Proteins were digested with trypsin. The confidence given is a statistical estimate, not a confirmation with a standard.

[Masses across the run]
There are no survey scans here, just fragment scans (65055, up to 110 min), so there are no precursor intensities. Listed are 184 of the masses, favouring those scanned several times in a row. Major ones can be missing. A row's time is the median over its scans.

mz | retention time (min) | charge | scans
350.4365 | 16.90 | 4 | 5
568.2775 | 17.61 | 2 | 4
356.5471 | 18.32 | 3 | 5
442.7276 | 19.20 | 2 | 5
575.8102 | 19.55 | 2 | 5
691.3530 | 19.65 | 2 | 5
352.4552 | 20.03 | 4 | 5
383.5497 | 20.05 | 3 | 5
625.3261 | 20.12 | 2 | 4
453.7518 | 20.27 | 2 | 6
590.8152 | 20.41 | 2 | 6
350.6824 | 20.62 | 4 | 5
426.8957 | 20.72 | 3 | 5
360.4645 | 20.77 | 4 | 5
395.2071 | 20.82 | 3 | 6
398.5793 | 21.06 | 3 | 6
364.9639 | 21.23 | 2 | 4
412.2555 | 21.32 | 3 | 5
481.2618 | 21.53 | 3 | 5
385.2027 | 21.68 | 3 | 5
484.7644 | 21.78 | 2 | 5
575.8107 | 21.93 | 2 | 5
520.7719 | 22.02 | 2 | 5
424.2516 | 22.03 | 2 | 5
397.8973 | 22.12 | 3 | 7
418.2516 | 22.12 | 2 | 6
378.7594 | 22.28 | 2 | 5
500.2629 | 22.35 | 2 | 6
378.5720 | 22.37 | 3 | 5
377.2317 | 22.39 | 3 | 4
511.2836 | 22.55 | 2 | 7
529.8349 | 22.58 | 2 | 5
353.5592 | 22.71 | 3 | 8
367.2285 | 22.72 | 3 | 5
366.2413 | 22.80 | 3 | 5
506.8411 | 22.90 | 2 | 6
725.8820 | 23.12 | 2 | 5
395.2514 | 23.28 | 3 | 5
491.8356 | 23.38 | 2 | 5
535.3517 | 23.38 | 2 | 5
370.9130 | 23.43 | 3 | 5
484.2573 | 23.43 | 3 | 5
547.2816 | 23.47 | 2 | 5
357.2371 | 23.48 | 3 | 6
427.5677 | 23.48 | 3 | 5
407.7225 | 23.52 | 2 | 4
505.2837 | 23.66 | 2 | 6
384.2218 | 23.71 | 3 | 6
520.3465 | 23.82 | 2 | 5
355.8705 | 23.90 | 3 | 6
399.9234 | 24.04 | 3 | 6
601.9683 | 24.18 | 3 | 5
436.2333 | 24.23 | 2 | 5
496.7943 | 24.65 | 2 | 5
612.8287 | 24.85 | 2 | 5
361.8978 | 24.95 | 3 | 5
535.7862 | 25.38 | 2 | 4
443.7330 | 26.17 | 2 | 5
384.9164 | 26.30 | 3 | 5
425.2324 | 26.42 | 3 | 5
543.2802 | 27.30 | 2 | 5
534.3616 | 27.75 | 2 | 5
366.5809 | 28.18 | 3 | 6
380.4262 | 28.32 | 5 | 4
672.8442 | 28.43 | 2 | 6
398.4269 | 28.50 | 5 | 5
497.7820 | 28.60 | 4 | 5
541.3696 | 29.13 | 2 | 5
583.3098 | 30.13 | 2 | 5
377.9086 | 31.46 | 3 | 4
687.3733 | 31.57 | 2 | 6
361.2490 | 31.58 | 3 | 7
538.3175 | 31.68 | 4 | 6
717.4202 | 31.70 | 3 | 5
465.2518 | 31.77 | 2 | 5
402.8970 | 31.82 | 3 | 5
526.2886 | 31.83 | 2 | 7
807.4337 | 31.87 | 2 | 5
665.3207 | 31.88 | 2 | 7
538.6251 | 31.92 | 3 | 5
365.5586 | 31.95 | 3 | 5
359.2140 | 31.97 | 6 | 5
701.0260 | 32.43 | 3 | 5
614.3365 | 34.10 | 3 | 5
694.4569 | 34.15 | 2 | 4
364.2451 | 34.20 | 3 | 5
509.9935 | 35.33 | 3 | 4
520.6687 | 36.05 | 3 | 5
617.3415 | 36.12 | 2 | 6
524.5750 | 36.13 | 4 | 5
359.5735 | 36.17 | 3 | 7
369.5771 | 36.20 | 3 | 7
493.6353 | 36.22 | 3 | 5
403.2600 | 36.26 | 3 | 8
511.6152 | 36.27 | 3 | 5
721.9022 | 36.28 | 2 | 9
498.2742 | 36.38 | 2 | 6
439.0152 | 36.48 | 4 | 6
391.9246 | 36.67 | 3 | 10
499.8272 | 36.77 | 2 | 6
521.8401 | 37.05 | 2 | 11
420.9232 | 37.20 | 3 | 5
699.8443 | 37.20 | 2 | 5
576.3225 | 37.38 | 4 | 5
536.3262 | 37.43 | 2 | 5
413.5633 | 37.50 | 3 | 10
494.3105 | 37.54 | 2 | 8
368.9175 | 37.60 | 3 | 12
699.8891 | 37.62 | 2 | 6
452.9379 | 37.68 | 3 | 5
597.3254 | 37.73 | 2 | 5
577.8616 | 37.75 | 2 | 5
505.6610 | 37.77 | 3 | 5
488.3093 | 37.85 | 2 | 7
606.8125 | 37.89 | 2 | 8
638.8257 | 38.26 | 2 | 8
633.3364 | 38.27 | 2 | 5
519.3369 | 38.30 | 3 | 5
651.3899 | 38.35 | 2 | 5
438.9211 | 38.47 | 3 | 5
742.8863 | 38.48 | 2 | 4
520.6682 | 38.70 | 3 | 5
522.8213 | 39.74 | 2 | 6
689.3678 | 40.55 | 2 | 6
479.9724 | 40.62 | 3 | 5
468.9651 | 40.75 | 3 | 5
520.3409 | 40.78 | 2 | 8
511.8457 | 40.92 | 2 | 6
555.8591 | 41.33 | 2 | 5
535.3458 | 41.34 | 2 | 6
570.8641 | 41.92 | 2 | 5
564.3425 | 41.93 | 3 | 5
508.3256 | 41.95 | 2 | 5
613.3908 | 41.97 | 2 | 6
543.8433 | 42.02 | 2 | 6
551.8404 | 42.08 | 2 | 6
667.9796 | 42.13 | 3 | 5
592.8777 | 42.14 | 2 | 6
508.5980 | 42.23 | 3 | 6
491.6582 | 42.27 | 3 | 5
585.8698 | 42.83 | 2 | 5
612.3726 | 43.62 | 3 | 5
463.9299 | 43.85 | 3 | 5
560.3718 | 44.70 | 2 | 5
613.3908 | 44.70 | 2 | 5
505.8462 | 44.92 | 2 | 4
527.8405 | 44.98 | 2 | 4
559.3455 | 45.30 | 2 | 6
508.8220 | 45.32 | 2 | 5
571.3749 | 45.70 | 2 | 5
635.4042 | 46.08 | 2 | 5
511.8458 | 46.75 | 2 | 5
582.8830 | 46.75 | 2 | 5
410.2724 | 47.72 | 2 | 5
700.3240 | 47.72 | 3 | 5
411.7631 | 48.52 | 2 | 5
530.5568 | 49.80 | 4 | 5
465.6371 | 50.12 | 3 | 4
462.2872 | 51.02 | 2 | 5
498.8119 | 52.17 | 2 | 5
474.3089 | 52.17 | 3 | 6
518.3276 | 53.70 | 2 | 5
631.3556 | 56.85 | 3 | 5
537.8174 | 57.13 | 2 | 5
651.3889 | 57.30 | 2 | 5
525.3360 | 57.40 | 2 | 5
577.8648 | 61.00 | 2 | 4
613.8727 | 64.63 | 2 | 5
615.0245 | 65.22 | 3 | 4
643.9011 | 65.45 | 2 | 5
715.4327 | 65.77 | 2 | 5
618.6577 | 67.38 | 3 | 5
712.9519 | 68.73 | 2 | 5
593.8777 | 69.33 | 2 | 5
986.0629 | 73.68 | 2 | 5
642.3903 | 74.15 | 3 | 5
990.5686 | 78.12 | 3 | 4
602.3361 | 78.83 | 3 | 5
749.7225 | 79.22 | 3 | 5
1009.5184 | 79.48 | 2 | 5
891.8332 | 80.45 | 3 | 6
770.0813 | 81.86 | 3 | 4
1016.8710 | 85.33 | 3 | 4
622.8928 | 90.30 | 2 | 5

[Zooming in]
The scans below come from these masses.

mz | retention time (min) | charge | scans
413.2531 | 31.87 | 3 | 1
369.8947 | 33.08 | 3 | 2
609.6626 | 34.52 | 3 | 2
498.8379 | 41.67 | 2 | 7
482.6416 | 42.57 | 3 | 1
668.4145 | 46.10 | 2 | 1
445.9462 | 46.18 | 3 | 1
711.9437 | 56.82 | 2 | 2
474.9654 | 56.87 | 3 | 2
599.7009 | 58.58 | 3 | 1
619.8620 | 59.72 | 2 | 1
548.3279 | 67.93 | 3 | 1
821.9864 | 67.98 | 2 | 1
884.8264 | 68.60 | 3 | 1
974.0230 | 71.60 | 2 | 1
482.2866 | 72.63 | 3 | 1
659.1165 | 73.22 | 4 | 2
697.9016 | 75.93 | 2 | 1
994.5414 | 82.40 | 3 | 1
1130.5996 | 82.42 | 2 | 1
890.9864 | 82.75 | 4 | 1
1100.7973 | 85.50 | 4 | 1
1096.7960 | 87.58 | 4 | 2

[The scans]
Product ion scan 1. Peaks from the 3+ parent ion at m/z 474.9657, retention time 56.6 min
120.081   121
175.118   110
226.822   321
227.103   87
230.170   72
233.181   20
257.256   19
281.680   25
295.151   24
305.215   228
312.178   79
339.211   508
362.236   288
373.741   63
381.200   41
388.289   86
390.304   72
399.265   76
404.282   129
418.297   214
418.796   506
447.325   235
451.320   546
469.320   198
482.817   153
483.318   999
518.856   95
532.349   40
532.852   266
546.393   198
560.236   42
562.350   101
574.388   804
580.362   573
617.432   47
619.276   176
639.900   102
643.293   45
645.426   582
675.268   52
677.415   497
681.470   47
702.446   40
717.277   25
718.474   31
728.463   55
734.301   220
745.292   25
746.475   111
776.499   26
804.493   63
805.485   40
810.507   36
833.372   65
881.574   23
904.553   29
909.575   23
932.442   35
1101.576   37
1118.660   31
Proposed sequence: [TMTpro]-LGVATPEK[TMTpro]
Confidence: 99%
Annotation:
574.388,b_3
645.426,b_4
580.362,y_2
451.320,y_1
339.211,y_3^2+
677.415,y_3
447.325,a_2
305.215,whole tag
418.297,b_1
546.393,a_3
746.475,b_5
562.350,y_2-18
227.103,int(PE)
390.304,a_1
728.463,b_5-18
617.432,a_4
718.474,a_5
281.680,y_2-18^2+
Apparently also in the isolation window: [TMTpro]-VK[TMTpro]EVVDFC[Carbamidomethyl]HR, 4+, precursor 475.02. Ions: y_1 175.118, y_2 312.178, y_4 619.276, y_5 734.301, y_6 833.372, y_7 932.442

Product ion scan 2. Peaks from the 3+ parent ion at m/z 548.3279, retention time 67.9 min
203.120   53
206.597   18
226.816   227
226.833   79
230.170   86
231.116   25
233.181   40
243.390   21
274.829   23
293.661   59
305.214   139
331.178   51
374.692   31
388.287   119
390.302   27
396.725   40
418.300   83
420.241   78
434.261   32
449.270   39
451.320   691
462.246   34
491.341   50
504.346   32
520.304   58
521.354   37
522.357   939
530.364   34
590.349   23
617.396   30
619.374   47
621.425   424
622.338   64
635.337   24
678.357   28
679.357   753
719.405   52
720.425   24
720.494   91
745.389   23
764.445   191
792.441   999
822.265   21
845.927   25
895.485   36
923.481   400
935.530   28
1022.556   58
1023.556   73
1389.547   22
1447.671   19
Proposed sequence: [TMTpro]-DTTGLMVVAK[TMTpro]
Confidence: 99%
Annotation:
792.441,b_5
522.357,y_2
679.357,b_4
451.320,y_1
621.425,y_3
923.481,b_6
764.445,a_5
305.214,whole tag
720.494,y_4
420.241,b_1
1023.556,b_7 13C
622.338,b_3
1022.556,b_7
203.120,int(MV-28)
895.485,a_6
504.346,y_2-18
231.116,int(MV)

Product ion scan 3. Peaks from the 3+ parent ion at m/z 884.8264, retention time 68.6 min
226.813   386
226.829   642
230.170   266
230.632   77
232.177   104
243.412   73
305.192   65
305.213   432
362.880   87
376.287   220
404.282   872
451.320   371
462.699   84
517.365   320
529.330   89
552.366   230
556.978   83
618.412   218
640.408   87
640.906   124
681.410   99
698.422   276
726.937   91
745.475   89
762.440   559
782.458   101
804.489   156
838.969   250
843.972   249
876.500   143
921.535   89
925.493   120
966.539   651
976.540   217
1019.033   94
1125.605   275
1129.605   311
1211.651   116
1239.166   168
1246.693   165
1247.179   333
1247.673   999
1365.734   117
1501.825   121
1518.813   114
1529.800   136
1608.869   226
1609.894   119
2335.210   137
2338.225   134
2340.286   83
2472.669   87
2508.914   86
Proposed sequence: [TMTpro]-VITWGDK[TMTpro]DYPSTETK[TMTpro]
Confidence: 99%
Annotation:
404.282,b_1
966.539,y_6
762.440,b_8^2+
305.213,whole tag
451.320,y_1
517.365,b_2
1129.605,y_7
838.969,y_9^2+
843.972,b_9^2+
552.366,y_2
376.287,a_1
618.412,b_3
976.540,b_6
804.489,b_4
782.458,y_4
681.410,y_3

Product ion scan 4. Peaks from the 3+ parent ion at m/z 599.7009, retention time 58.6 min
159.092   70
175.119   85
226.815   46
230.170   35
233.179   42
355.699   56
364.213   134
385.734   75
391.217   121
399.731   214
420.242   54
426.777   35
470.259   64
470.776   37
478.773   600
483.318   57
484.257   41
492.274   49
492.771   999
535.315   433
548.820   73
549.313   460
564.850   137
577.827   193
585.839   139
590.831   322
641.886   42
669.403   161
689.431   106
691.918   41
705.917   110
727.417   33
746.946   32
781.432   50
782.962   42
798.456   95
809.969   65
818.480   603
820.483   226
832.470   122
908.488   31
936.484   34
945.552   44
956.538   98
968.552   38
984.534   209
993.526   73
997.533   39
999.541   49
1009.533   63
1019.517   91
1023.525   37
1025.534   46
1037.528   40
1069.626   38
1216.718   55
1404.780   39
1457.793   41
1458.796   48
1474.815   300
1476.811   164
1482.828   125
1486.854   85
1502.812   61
Proposed sequence: [TMTpro]-DK[TMTpro]IYPGQVLR
Confidence: 90%
Annotation:
669.403,y_6
564.850,b_4^2+
832.470,y_7
705.917,b_7^2+
689.431,y_9^2+
175.119,y_1
483.318,b_3^2+
420.242,b_1
945.552,y_8
641.886,b_6^2+
426.777,b_2^2+

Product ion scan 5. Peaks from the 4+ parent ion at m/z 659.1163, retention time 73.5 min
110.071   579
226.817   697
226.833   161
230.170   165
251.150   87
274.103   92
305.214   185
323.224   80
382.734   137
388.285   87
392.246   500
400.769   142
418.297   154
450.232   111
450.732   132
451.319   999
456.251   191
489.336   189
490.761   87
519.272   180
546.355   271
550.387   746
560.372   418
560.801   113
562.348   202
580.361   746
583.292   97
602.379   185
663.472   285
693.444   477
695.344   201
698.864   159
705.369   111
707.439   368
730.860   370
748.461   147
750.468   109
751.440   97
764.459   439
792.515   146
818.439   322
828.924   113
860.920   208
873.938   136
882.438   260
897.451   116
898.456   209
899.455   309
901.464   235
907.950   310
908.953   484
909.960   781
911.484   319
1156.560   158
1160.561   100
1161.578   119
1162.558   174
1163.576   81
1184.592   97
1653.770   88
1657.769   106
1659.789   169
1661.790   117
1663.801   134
Proposed sequence: [TMTpro]-MM[Oxidation]IADIHEQAPYLHIVK[TMTpro]
Confidence: 55%
Lower-ranked matches: [TMTpro]-M[Oxidation]MIADIHEQAPYLHIVK[TMTpro] (45%)
Annotation under the best match:
451.319,y_1
550.387,y_2
110.071,imm H
908.953,b_13-17^2+
730.860,b_10^2+
818.439,b_5-64
663.472,y_3
882.438,b_5
860.920,b_12^2+
695.344,b_9^2+
305.214,whole tag
400.769,y_4^2+
751.440,y_10^2+
583.292,b_2
Apparently also in the isolation window: [TMTpro]-LAAFGM[Oxidation]SGEVIEK[TMTpro], 3+, precursor 659.37. Ions: b_2 489.336, b_3 560.372, y_2 580.361, y_3 693.444, b_4 707.439, b_5 764.459, y_4 792.515, b_9 1184.592

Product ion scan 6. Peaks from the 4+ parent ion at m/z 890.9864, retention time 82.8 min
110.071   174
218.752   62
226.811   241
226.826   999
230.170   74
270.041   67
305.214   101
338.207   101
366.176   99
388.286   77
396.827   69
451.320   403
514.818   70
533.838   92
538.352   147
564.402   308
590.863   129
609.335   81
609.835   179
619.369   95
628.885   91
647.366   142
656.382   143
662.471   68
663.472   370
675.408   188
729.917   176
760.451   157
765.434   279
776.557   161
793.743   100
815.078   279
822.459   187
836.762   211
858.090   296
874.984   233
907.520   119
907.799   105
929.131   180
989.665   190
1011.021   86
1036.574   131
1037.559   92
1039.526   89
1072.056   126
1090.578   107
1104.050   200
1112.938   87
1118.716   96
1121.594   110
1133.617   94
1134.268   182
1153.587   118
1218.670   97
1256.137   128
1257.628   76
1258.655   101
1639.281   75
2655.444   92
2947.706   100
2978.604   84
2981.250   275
Proposed sequence: [TMTpro]-SK[TMTpro]LENMFANM[Oxidation]TEGEVHEVNIVLK[TMTpro]
Confidence: 99%
Annotation:
451.320,y_1
663.472,y_3
564.402,y_2
858.090,b_17^3+
765.434,b_8^2+
815.078,b_16^3+
874.984,prec-64^4+
1104.050,b_14^2+
989.665,y_6
822.459,b_9^2+
929.131,b_19^3+
729.917,b_7^2+
110.071,imm H
776.557,y_4
656.382,b_6^2+
590.863,b_5^2+
1153.587,b_15^2+
305.214,whole tag
366.176,int(EVH)
1118.716,y_7
533.838,b_4^2+
1039.526,b_13^2+
1011.021,b_12^2+

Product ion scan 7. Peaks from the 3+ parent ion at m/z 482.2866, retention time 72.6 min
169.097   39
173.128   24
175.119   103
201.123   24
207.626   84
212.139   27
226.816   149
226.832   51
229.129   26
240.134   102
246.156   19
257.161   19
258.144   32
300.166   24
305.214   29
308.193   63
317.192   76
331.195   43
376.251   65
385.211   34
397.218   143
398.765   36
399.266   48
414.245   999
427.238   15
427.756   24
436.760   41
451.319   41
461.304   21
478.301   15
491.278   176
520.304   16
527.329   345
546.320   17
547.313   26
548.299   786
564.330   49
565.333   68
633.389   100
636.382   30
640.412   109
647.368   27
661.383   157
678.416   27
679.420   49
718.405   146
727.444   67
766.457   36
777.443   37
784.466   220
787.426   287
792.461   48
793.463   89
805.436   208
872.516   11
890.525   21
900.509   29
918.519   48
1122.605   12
Proposed sequence: [TMTpro]-ADGIGSLLPAAR
Confidence: 99%
Annotation:
414.245,y_4
548.299,b_3
527.329,y_5
787.426,b_6-18
784.466,y_8
805.436,b_6
491.278,b_2
661.383,b_4
718.405,b_5
397.218,y_4-17
640.412,y_6
175.119,y_1
240.134,int(PAA)
633.389,a_4
207.626,y_4^2+
317.192,y_3
727.444,y_7
376.251,b_1
918.519,b_7
169.097,int(PA)
777.443,a_6
766.457,y_8-18
258.144,int(IGS)
900.509,b_7-18
305.214,whole tag
229.129,y_2-17
173.128,int(SL-28)
201.123,int(SL)
300.166,y_3-17
890.525,a_7
246.156,y_2
520.304,a_3

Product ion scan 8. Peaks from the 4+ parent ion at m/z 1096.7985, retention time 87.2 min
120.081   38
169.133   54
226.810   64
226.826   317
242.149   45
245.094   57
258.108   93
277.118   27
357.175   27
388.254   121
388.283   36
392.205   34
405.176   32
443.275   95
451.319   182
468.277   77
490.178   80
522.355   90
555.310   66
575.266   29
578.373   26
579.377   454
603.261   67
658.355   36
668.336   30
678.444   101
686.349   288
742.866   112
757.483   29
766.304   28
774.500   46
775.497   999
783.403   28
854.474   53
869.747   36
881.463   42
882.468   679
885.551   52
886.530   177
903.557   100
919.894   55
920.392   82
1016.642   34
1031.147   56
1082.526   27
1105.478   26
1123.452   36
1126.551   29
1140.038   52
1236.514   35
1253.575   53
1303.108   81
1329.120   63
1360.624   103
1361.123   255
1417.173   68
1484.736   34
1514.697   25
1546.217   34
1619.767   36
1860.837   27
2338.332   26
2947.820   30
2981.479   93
Proposed sequence: [TMTpro]-YSMPVPM[Oxidation]MNIINGGEHADNNVDIQEFMIQPVGAK[TMTpro]
Confidence: 90%
Lower-ranked matches: [TMTpro]-YSMPVPMM[Oxidation]NIINGGEHADNNVDIQEFMIQPVGAK[TMTpro] (10%)
Annotation under the best match:
775.497,y_5
882.468,b_5
579.377,y_3
686.349,b_3
1361.123,b_22^2+ 13C
451.319,y_1
886.530,y_6-17
388.254,y_5^2+
1360.624,b_22^2+
678.444,y_4
903.557,y_6
258.108,int(QE)
522.355,y_2
1303.108,b_21^2+
490.178,int(PM[Oxidation]MN)
468.277,b_1
1417.173,b_23^2+
603.261,int(PM[Oxidation]MNI)
555.310,b_2
245.094,int(PM[Oxidation])
1253.575,b_20^2+
854.474,a_5
242.149,int(IQ)
120.081,imm F
658.355,a_3
1484.736,b_10
1016.642,y_7
405.176,int(QEF)
668.336,b_3-18
1126.551,b_7
783.403,b_4
277.118,int(EF)
357.175,int(DIQ)

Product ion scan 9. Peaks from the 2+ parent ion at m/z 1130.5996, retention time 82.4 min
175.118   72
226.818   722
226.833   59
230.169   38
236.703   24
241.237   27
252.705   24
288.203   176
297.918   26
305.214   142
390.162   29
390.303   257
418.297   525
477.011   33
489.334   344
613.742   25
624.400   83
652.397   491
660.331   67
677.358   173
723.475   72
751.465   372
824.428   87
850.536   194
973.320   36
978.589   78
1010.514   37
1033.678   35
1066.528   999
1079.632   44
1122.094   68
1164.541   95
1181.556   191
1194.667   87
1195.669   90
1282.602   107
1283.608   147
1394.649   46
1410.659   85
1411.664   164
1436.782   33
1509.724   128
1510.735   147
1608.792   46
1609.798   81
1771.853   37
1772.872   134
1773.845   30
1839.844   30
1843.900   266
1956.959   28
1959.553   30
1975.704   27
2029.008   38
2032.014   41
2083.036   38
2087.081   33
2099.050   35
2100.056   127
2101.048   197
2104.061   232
Proposed sequence: [TMTpro]-IAYVVQTN[Deamidated]GGQFPYELR
Confidence: 99%
Annotation:
1066.528,y_9
418.297,b_1
652.397,b_3
751.465,b_4
489.334,b_2
390.303,a_1
850.536,b_5
1181.556,y_10
288.203,y_2
677.358,y_5
1510.735,y_13 13C
1283.608,y_11 13C
305.214,whole tag
1509.724,y_13
1282.602,y_11
1195.669,b_8 13C
1194.667,b_8
824.428,y_6
1410.659,y_12
624.400,a_3
1609.798,y_14 13C
978.589,b_6
723.475,a_4
175.118,y_1
660.331,y_5-17
1608.792,y_14
1079.632,b_7
1771.853,y_15
390.162,int(PYE)

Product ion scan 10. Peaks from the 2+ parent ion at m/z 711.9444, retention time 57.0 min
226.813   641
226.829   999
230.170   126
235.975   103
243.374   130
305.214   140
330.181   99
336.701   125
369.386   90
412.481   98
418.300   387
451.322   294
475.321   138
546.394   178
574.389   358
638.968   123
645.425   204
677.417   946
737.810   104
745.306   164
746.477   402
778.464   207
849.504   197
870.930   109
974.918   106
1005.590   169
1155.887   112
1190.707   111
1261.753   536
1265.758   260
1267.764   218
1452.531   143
Same neutral mass as scan 1, in a different charge state and at about the same time. Shared peaks include that scan's b_1, b_3, b_4, b_5, y_1 and y_3.
Proposed sequence: [TMTpro]-LGVATPEK[TMTpro]
Confidence: 99%
Annotation:
677.417,y_3
746.477,b_5
418.300,b_1
574.389,b_3
451.322,y_1
778.464,y_4
645.425,b_4
849.504,y_5
546.394,a_3
1005.590,y_7
305.214,whole tag
475.321,b_2

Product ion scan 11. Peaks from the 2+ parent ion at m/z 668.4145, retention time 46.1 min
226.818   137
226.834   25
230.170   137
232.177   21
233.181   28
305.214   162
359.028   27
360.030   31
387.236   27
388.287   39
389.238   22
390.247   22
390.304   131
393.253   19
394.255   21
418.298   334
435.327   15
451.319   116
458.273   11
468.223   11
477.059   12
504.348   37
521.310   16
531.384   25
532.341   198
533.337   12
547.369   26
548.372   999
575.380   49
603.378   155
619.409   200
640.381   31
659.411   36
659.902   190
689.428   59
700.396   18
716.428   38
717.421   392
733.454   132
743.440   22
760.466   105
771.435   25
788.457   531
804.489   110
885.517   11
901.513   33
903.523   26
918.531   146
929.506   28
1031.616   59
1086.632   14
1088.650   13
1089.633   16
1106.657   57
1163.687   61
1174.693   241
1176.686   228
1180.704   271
Proposed sequence: [TMTpro]-LNANAPK[TMTpro]
Confidence: 99%
Annotation:
548.372,y_2
788.457,b_5
717.421,b_4
418.298,b_1
619.409,y_3
532.341,b_2
659.902,prec-17^2+
305.214,whole tag
603.378,b_3
918.531,y_6
733.454,y_4
390.304,a_1
451.319,y_1
804.489,y_5
760.466,a_5
689.428,a_4
575.380,a_3
716.428,y_4-17
504.348,a_2
659.411,prec-18^2+
901.513,y_6-17
771.435,b_5-17
700.396,b_4-17
885.517,b_6

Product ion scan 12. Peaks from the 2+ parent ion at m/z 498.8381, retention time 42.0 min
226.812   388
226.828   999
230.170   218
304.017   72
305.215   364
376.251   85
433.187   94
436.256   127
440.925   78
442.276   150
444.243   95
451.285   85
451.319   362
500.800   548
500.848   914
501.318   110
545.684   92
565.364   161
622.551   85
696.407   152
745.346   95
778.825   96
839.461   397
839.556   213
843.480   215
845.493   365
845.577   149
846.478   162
Proposed sequence: unknown

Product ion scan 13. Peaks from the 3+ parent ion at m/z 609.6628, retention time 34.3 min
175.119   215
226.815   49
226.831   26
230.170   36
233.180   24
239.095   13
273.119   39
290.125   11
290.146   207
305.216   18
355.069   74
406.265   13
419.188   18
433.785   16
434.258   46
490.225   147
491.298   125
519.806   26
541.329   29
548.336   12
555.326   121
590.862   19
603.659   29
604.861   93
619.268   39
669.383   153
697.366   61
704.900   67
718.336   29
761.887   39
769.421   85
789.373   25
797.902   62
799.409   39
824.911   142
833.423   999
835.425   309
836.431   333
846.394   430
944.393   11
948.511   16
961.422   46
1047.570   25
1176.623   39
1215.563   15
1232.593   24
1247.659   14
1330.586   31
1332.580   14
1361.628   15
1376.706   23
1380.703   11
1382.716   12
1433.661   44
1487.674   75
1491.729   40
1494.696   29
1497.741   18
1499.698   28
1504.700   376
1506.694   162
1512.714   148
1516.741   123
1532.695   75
Proposed sequence: [TMTpro]-EK[TMTpro]DGAVEAEDR
Confidence: 99%
Annotation:
846.394,y_8
175.119,y_1
290.146,y_2
669.383,b_7^2+
490.225,y_4
491.298,b_3^2+
555.326,b_5^2+
604.861,b_6^2+
769.421,b_9^2+
704.900,b_8^2+
697.366,y_10^2+
961.422,y_9
434.258,b_1
273.119,y_2-17
619.268,y_5
603.659,prec-18^3+
718.336,y_6
519.806,b_4^2+
789.373,y_7
1376.706,y_10-17
305.216,whole tag
419.188,y_3
433.785,b_2^2+
406.265,a_1
944.393,y_9-17

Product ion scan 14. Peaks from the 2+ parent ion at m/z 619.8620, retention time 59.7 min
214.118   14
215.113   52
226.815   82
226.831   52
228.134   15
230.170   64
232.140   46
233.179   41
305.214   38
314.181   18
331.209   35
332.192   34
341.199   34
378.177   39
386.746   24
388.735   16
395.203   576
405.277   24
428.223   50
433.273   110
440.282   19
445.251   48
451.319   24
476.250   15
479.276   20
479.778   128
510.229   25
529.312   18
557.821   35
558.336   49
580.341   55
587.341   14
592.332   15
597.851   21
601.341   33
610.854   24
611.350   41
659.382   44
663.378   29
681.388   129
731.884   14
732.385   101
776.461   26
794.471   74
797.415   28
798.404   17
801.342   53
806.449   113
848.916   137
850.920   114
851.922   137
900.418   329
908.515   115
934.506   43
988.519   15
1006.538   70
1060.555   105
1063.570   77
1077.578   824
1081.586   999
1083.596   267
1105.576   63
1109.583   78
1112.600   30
Proposed sequence: [TMTpro]-QFTINVGR
Confidence: 99%
Annotation:
681.388,b_3
908.515,b_5
806.449,y_7
433.273,b_1
794.471,b_4
580.341,b_2
215.113,y_2-17
428.223,y_4-17
558.336,y_5
445.251,y_4
232.140,y_2
659.382,y_6
611.350,prec-17^2+
305.214,whole tag
331.209,y_3
663.378,b_3-18
776.461,b_4-18
405.277,a_1
610.854,prec-18^2+
314.181,y_3-17

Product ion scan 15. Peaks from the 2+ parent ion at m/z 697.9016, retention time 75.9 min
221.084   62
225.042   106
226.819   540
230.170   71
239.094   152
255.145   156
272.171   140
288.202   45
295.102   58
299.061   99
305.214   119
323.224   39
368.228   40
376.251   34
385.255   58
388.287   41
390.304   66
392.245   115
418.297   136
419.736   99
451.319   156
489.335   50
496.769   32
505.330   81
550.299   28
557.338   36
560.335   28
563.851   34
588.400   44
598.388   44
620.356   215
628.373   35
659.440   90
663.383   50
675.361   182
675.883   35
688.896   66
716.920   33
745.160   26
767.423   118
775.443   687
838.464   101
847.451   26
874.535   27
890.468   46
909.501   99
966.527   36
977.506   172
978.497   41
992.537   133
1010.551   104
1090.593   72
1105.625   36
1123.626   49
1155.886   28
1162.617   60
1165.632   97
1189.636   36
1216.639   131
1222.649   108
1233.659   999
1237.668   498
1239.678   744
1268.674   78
Proposed sequence: [TMTpro]-LSDFAATLPR
Confidence: 99%
Annotation:
775.443,y_7
620.356,b_3
977.506,y_9
255.145,y_2-17
272.171,y_2
418.297,b_1
992.537,b_7-18
305.214,whole tag
767.423,b_4
1010.551,b_7
838.464,b_5
909.501,b_6
505.330,b_2
688.896,prec-18^2+
390.304,a_1
385.255,y_3
1123.626,b_8
890.468,y_8
368.228,y_3-17
1105.625,b_8-18
557.338,y_5
628.373,y_6

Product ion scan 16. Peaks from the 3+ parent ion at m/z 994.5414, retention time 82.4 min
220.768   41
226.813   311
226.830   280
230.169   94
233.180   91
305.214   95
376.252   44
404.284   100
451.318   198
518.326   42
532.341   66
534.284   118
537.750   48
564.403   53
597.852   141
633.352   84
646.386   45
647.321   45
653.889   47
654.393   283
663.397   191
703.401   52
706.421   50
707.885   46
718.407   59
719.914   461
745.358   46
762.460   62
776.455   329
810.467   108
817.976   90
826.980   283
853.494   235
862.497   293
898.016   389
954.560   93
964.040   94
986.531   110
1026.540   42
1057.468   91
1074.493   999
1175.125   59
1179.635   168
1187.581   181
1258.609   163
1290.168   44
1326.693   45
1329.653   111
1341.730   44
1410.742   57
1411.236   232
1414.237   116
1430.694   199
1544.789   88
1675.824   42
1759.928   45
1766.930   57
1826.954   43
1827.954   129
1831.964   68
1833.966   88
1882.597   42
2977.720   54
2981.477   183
Proposed sequence: [TMTpro]-VNDK[TMTpro]ELMITAALPGSGEWGTQR
Confidence: 99%
Annotation:
1074.493,y_10
719.914,b_7^2+
898.016,b_11^2+
776.455,b_8^2+
862.497,b_10^2+
826.980,b_9^2+
654.393,b_6^2+
853.494,b_10-18^2+
1430.694,y_14
1187.581,y_11
1258.609,y_12
597.852,b_5^2+
1329.653,y_13
404.284,b_1
305.214,whole tag
954.560,b_12^2+
1057.468,y_10-17
817.976,b_9-18^2+
633.352,b_3
1175.125,y_19^2+
537.750,y_10^2+
647.321,y_5
518.326,b_2

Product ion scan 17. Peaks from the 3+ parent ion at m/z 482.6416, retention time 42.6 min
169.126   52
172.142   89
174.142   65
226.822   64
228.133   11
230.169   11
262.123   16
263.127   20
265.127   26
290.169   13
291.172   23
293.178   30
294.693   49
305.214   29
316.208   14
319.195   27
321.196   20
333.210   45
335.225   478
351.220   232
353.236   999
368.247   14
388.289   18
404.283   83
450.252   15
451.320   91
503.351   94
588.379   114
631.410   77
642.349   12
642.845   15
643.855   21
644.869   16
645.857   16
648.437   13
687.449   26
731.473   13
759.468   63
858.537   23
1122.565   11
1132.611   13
Proposed sequence: [TMTpro]-VVQQVHK[TMTpro]
Confidence: 99%
Annotation:
588.379,y_2
503.351,b_2
451.320,y_1
404.283,b_1
631.410,b_3
759.468,b_4
294.693,y_2^2+
305.214,whole tag
687.449,y_3
858.537,b_5
731.473,a_4

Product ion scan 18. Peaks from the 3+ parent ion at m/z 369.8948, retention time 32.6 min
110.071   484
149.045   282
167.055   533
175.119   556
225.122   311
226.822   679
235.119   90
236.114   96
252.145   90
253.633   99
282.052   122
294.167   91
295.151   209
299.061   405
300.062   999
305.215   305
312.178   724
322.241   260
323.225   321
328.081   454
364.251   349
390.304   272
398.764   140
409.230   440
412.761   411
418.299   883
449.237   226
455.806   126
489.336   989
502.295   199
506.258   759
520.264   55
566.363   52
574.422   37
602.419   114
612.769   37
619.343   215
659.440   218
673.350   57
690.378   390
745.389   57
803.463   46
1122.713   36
Proposed sequence: [TMTpro]-IALGHHR
Confidence: 95%
Annotation:
489.336,b_2
418.299,b_1
506.258,y_4
312.178,y_2
175.119,y_1
110.071,imm H
690.378,y_6
225.122,y_3^2+
305.215,whole tag
390.304,a_1
449.237,y_3
659.440,b_4
619.343,y_5
295.151,y_2-17
602.419,b_3
253.633,y_4^2+
294.167,y_2-18
673.350,y_6-17
574.422,a_3

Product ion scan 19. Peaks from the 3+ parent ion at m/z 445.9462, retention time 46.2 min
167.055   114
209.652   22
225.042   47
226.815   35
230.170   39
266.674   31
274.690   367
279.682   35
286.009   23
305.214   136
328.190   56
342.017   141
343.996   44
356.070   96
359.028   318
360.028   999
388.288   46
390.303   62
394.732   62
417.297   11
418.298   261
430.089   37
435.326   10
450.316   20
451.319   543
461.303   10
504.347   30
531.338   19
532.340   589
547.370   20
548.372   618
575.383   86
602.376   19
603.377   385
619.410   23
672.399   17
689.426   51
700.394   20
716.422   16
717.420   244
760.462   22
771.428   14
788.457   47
The same neutral mass as scan 11, in a different charge state and at about the same time. Recurring here: that scan's b_1, b_2, b_3, b_4, b_5, y_1, y_2 and y_3.
Proposed sequence: [TMTpro]-LNANAPK[TMTpro]
Confidence: 99%
Annotation:
548.372,y_2
532.340,b_2
451.319,y_1
603.377,b_3
274.690,y_2^2+
418.298,b_1
717.420,b_4
305.214,whole tag
575.383,a_3
390.303,a_1
689.426,a_4
788.457,b_5
504.347,a_2
619.410,y_3
760.462,a_5
700.394,b_4-17
602.376,y_3-17
716.422,y_4-17
771.428,b_5-17

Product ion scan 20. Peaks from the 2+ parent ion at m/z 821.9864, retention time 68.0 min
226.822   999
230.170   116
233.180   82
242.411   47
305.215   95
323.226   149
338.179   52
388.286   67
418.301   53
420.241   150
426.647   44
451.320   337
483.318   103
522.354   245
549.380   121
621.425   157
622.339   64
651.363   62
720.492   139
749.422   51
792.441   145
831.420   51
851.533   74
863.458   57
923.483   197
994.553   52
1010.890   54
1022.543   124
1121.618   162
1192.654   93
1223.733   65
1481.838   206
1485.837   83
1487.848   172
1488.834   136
Same neutral mass as scan 2, at another charge and at about the same time. Recurring here: scan 2's b_3, b_5, b_6, b_7, y_1, y_2, y_3 and y_4.
Proposed sequence: [TMTpro]-DTTGLMVVAK[TMTpro]
Confidence: 99%
Annotation:
451.320,y_1
522.354,y_2
923.483,b_6
1121.618,b_8
621.425,y_3
420.241,b_1
792.441,b_5
720.492,y_4
1022.543,b_7
305.215,whole tag
1192.654,b_9
851.533,y_5
1223.733,y_9
622.339,b_3
994.553,a_7

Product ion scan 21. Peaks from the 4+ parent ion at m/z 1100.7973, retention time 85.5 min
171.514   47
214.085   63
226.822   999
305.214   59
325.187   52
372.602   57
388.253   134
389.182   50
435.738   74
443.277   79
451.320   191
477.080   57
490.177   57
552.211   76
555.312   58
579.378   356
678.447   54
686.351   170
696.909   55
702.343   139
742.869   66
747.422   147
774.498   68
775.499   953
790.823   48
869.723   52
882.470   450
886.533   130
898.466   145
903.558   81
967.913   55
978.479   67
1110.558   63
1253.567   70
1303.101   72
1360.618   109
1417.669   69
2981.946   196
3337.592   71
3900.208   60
Compared with scan 8, the neutral mass is about 16.00 Da heavier. The peaks in common include scan 8's b_21^2+, b_22^2+, y_1, y_3, y_4, y_5, y_5^2+ and y_6.
Proposed sequence: [TMTpro]-YSMPVPMM[Oxidation]NIINGGEHADNNVDIQEFM[Oxidation]IQPVGAK[TMTpro]
Confidence: 80%
Annotation:
775.499,y_5
882.470,b_5
579.378,y_3
451.320,y_1
686.351,b_3
388.253,y_5^2+
886.533,y_6-17
1360.618,b_22^2+
903.558,y_6
552.211,int(QEFM[Oxidation])
1303.101,b_21^2+
1253.567,b_20^2+
1110.558,b_7
305.214,whole tag
555.312,b_2
490.177,int(PMM[Oxidation]N)
678.447,y_4
325.187,int(QPV)
389.182,int(M[Oxidation]IQ)

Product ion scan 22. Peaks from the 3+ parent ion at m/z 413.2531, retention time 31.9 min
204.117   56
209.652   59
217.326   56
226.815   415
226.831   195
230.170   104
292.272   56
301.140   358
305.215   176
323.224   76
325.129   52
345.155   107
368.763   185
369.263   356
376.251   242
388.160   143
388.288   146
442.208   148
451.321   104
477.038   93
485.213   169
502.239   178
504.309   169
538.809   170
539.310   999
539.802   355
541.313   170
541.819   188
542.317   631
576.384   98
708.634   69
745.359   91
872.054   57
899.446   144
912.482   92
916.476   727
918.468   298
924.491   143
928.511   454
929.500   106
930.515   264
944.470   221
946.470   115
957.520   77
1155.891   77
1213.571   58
Proposed sequence: no peptide assigned

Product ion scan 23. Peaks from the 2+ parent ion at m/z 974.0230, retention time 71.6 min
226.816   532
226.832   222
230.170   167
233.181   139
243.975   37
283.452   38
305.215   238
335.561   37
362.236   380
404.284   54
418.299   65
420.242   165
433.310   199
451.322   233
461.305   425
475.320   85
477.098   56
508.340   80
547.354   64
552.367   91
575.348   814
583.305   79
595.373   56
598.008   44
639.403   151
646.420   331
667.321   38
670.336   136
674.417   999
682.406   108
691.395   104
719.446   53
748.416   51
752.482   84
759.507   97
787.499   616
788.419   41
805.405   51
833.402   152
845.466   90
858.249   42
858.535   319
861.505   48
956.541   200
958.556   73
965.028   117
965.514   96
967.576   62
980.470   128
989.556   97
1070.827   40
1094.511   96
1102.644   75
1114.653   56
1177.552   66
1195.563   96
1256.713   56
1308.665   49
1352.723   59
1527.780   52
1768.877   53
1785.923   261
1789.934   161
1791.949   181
Proposed sequence: [TMTpro]-DYSYFNTLSTK[TMTpro]
Confidence: 99%
Annotation:
305.215,whole tag
451.322,y_1
433.310,y_1-18
420.242,b_1
833.402,b_4
639.403,y_3
670.336,b_3
980.470,b_5
965.028,prec-18^2+
965.514,prec-17^2+
1195.563,b_7
1094.511,b_6
552.367,y_2
752.482,y_4
583.305,b_2
1177.552,b_7-18
967.576,y_6
1114.653,y_7
805.405,a_4
1308.665,b_8

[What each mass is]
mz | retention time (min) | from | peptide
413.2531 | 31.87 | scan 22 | unlabelled
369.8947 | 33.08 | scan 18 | [TMTpro]-IALGHHR
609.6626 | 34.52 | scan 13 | [TMTpro]-EK[TMTpro]DGAVEAEDR
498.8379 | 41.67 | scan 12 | unlabelled
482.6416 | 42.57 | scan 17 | [TMTpro]-VVQQVHK[TMTpro]
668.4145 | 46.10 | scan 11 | [TMTpro]-LNANAPK[TMTpro]
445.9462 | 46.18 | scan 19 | [TMTpro]-LNANAPK[TMTpro]
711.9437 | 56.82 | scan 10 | [TMTpro]-LGVATPEK[TMTpro]
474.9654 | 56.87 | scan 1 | [TMTpro]-LGVATPEK[TMTpro]
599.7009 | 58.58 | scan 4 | [TMTpro]-DK[TMTpro]IYPGQVLR
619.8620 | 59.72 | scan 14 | [TMTpro]-QFTINVGR
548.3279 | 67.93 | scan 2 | [TMTpro]-DTTGLMVVAK[TMTpro]
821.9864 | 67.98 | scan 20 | [TMTpro]-DTTGLMVVAK[TMTpro]
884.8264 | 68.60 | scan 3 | [TMTpro]-VITWGDK[TMTpro]DYPSTETK[TMTpro]
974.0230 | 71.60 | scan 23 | [TMTpro]-DYSYFNTLSTK[TMTpro]
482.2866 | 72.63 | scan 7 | [TMTpro]-ADGIGSLLPAAR
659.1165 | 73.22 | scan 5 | [TMTpro]-MM[Oxidation]IADIHEQAPYLHIVK[TMTpro] (site uncertain)
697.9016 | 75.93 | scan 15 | [TMTpro]-LSDFAATLPR
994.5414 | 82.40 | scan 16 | [TMTpro]-VNDK[TMTpro]ELMITAALPGSGEWGTQR
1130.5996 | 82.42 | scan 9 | [TMTpro]-IAYVVQTN[Deamidated]GGQFPYELR
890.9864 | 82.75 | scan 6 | [TMTpro]-SK[TMTpro]LENMFANM[Oxidation]TEGEVHEVNIVLK[TMTpro]
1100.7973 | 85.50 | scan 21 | [TMTpro]-YSMPVPMM[Oxidation]NIINGGEHADNNVDIQEFM[Oxidation]IQPVGAK[TMTpro] (uncertain)
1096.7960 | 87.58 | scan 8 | [TMTpro]-YSMPVPM[Oxidation]MNIINGGEHADNNVDIQEFMIQPVGAK[TMTpro] (site uncertain)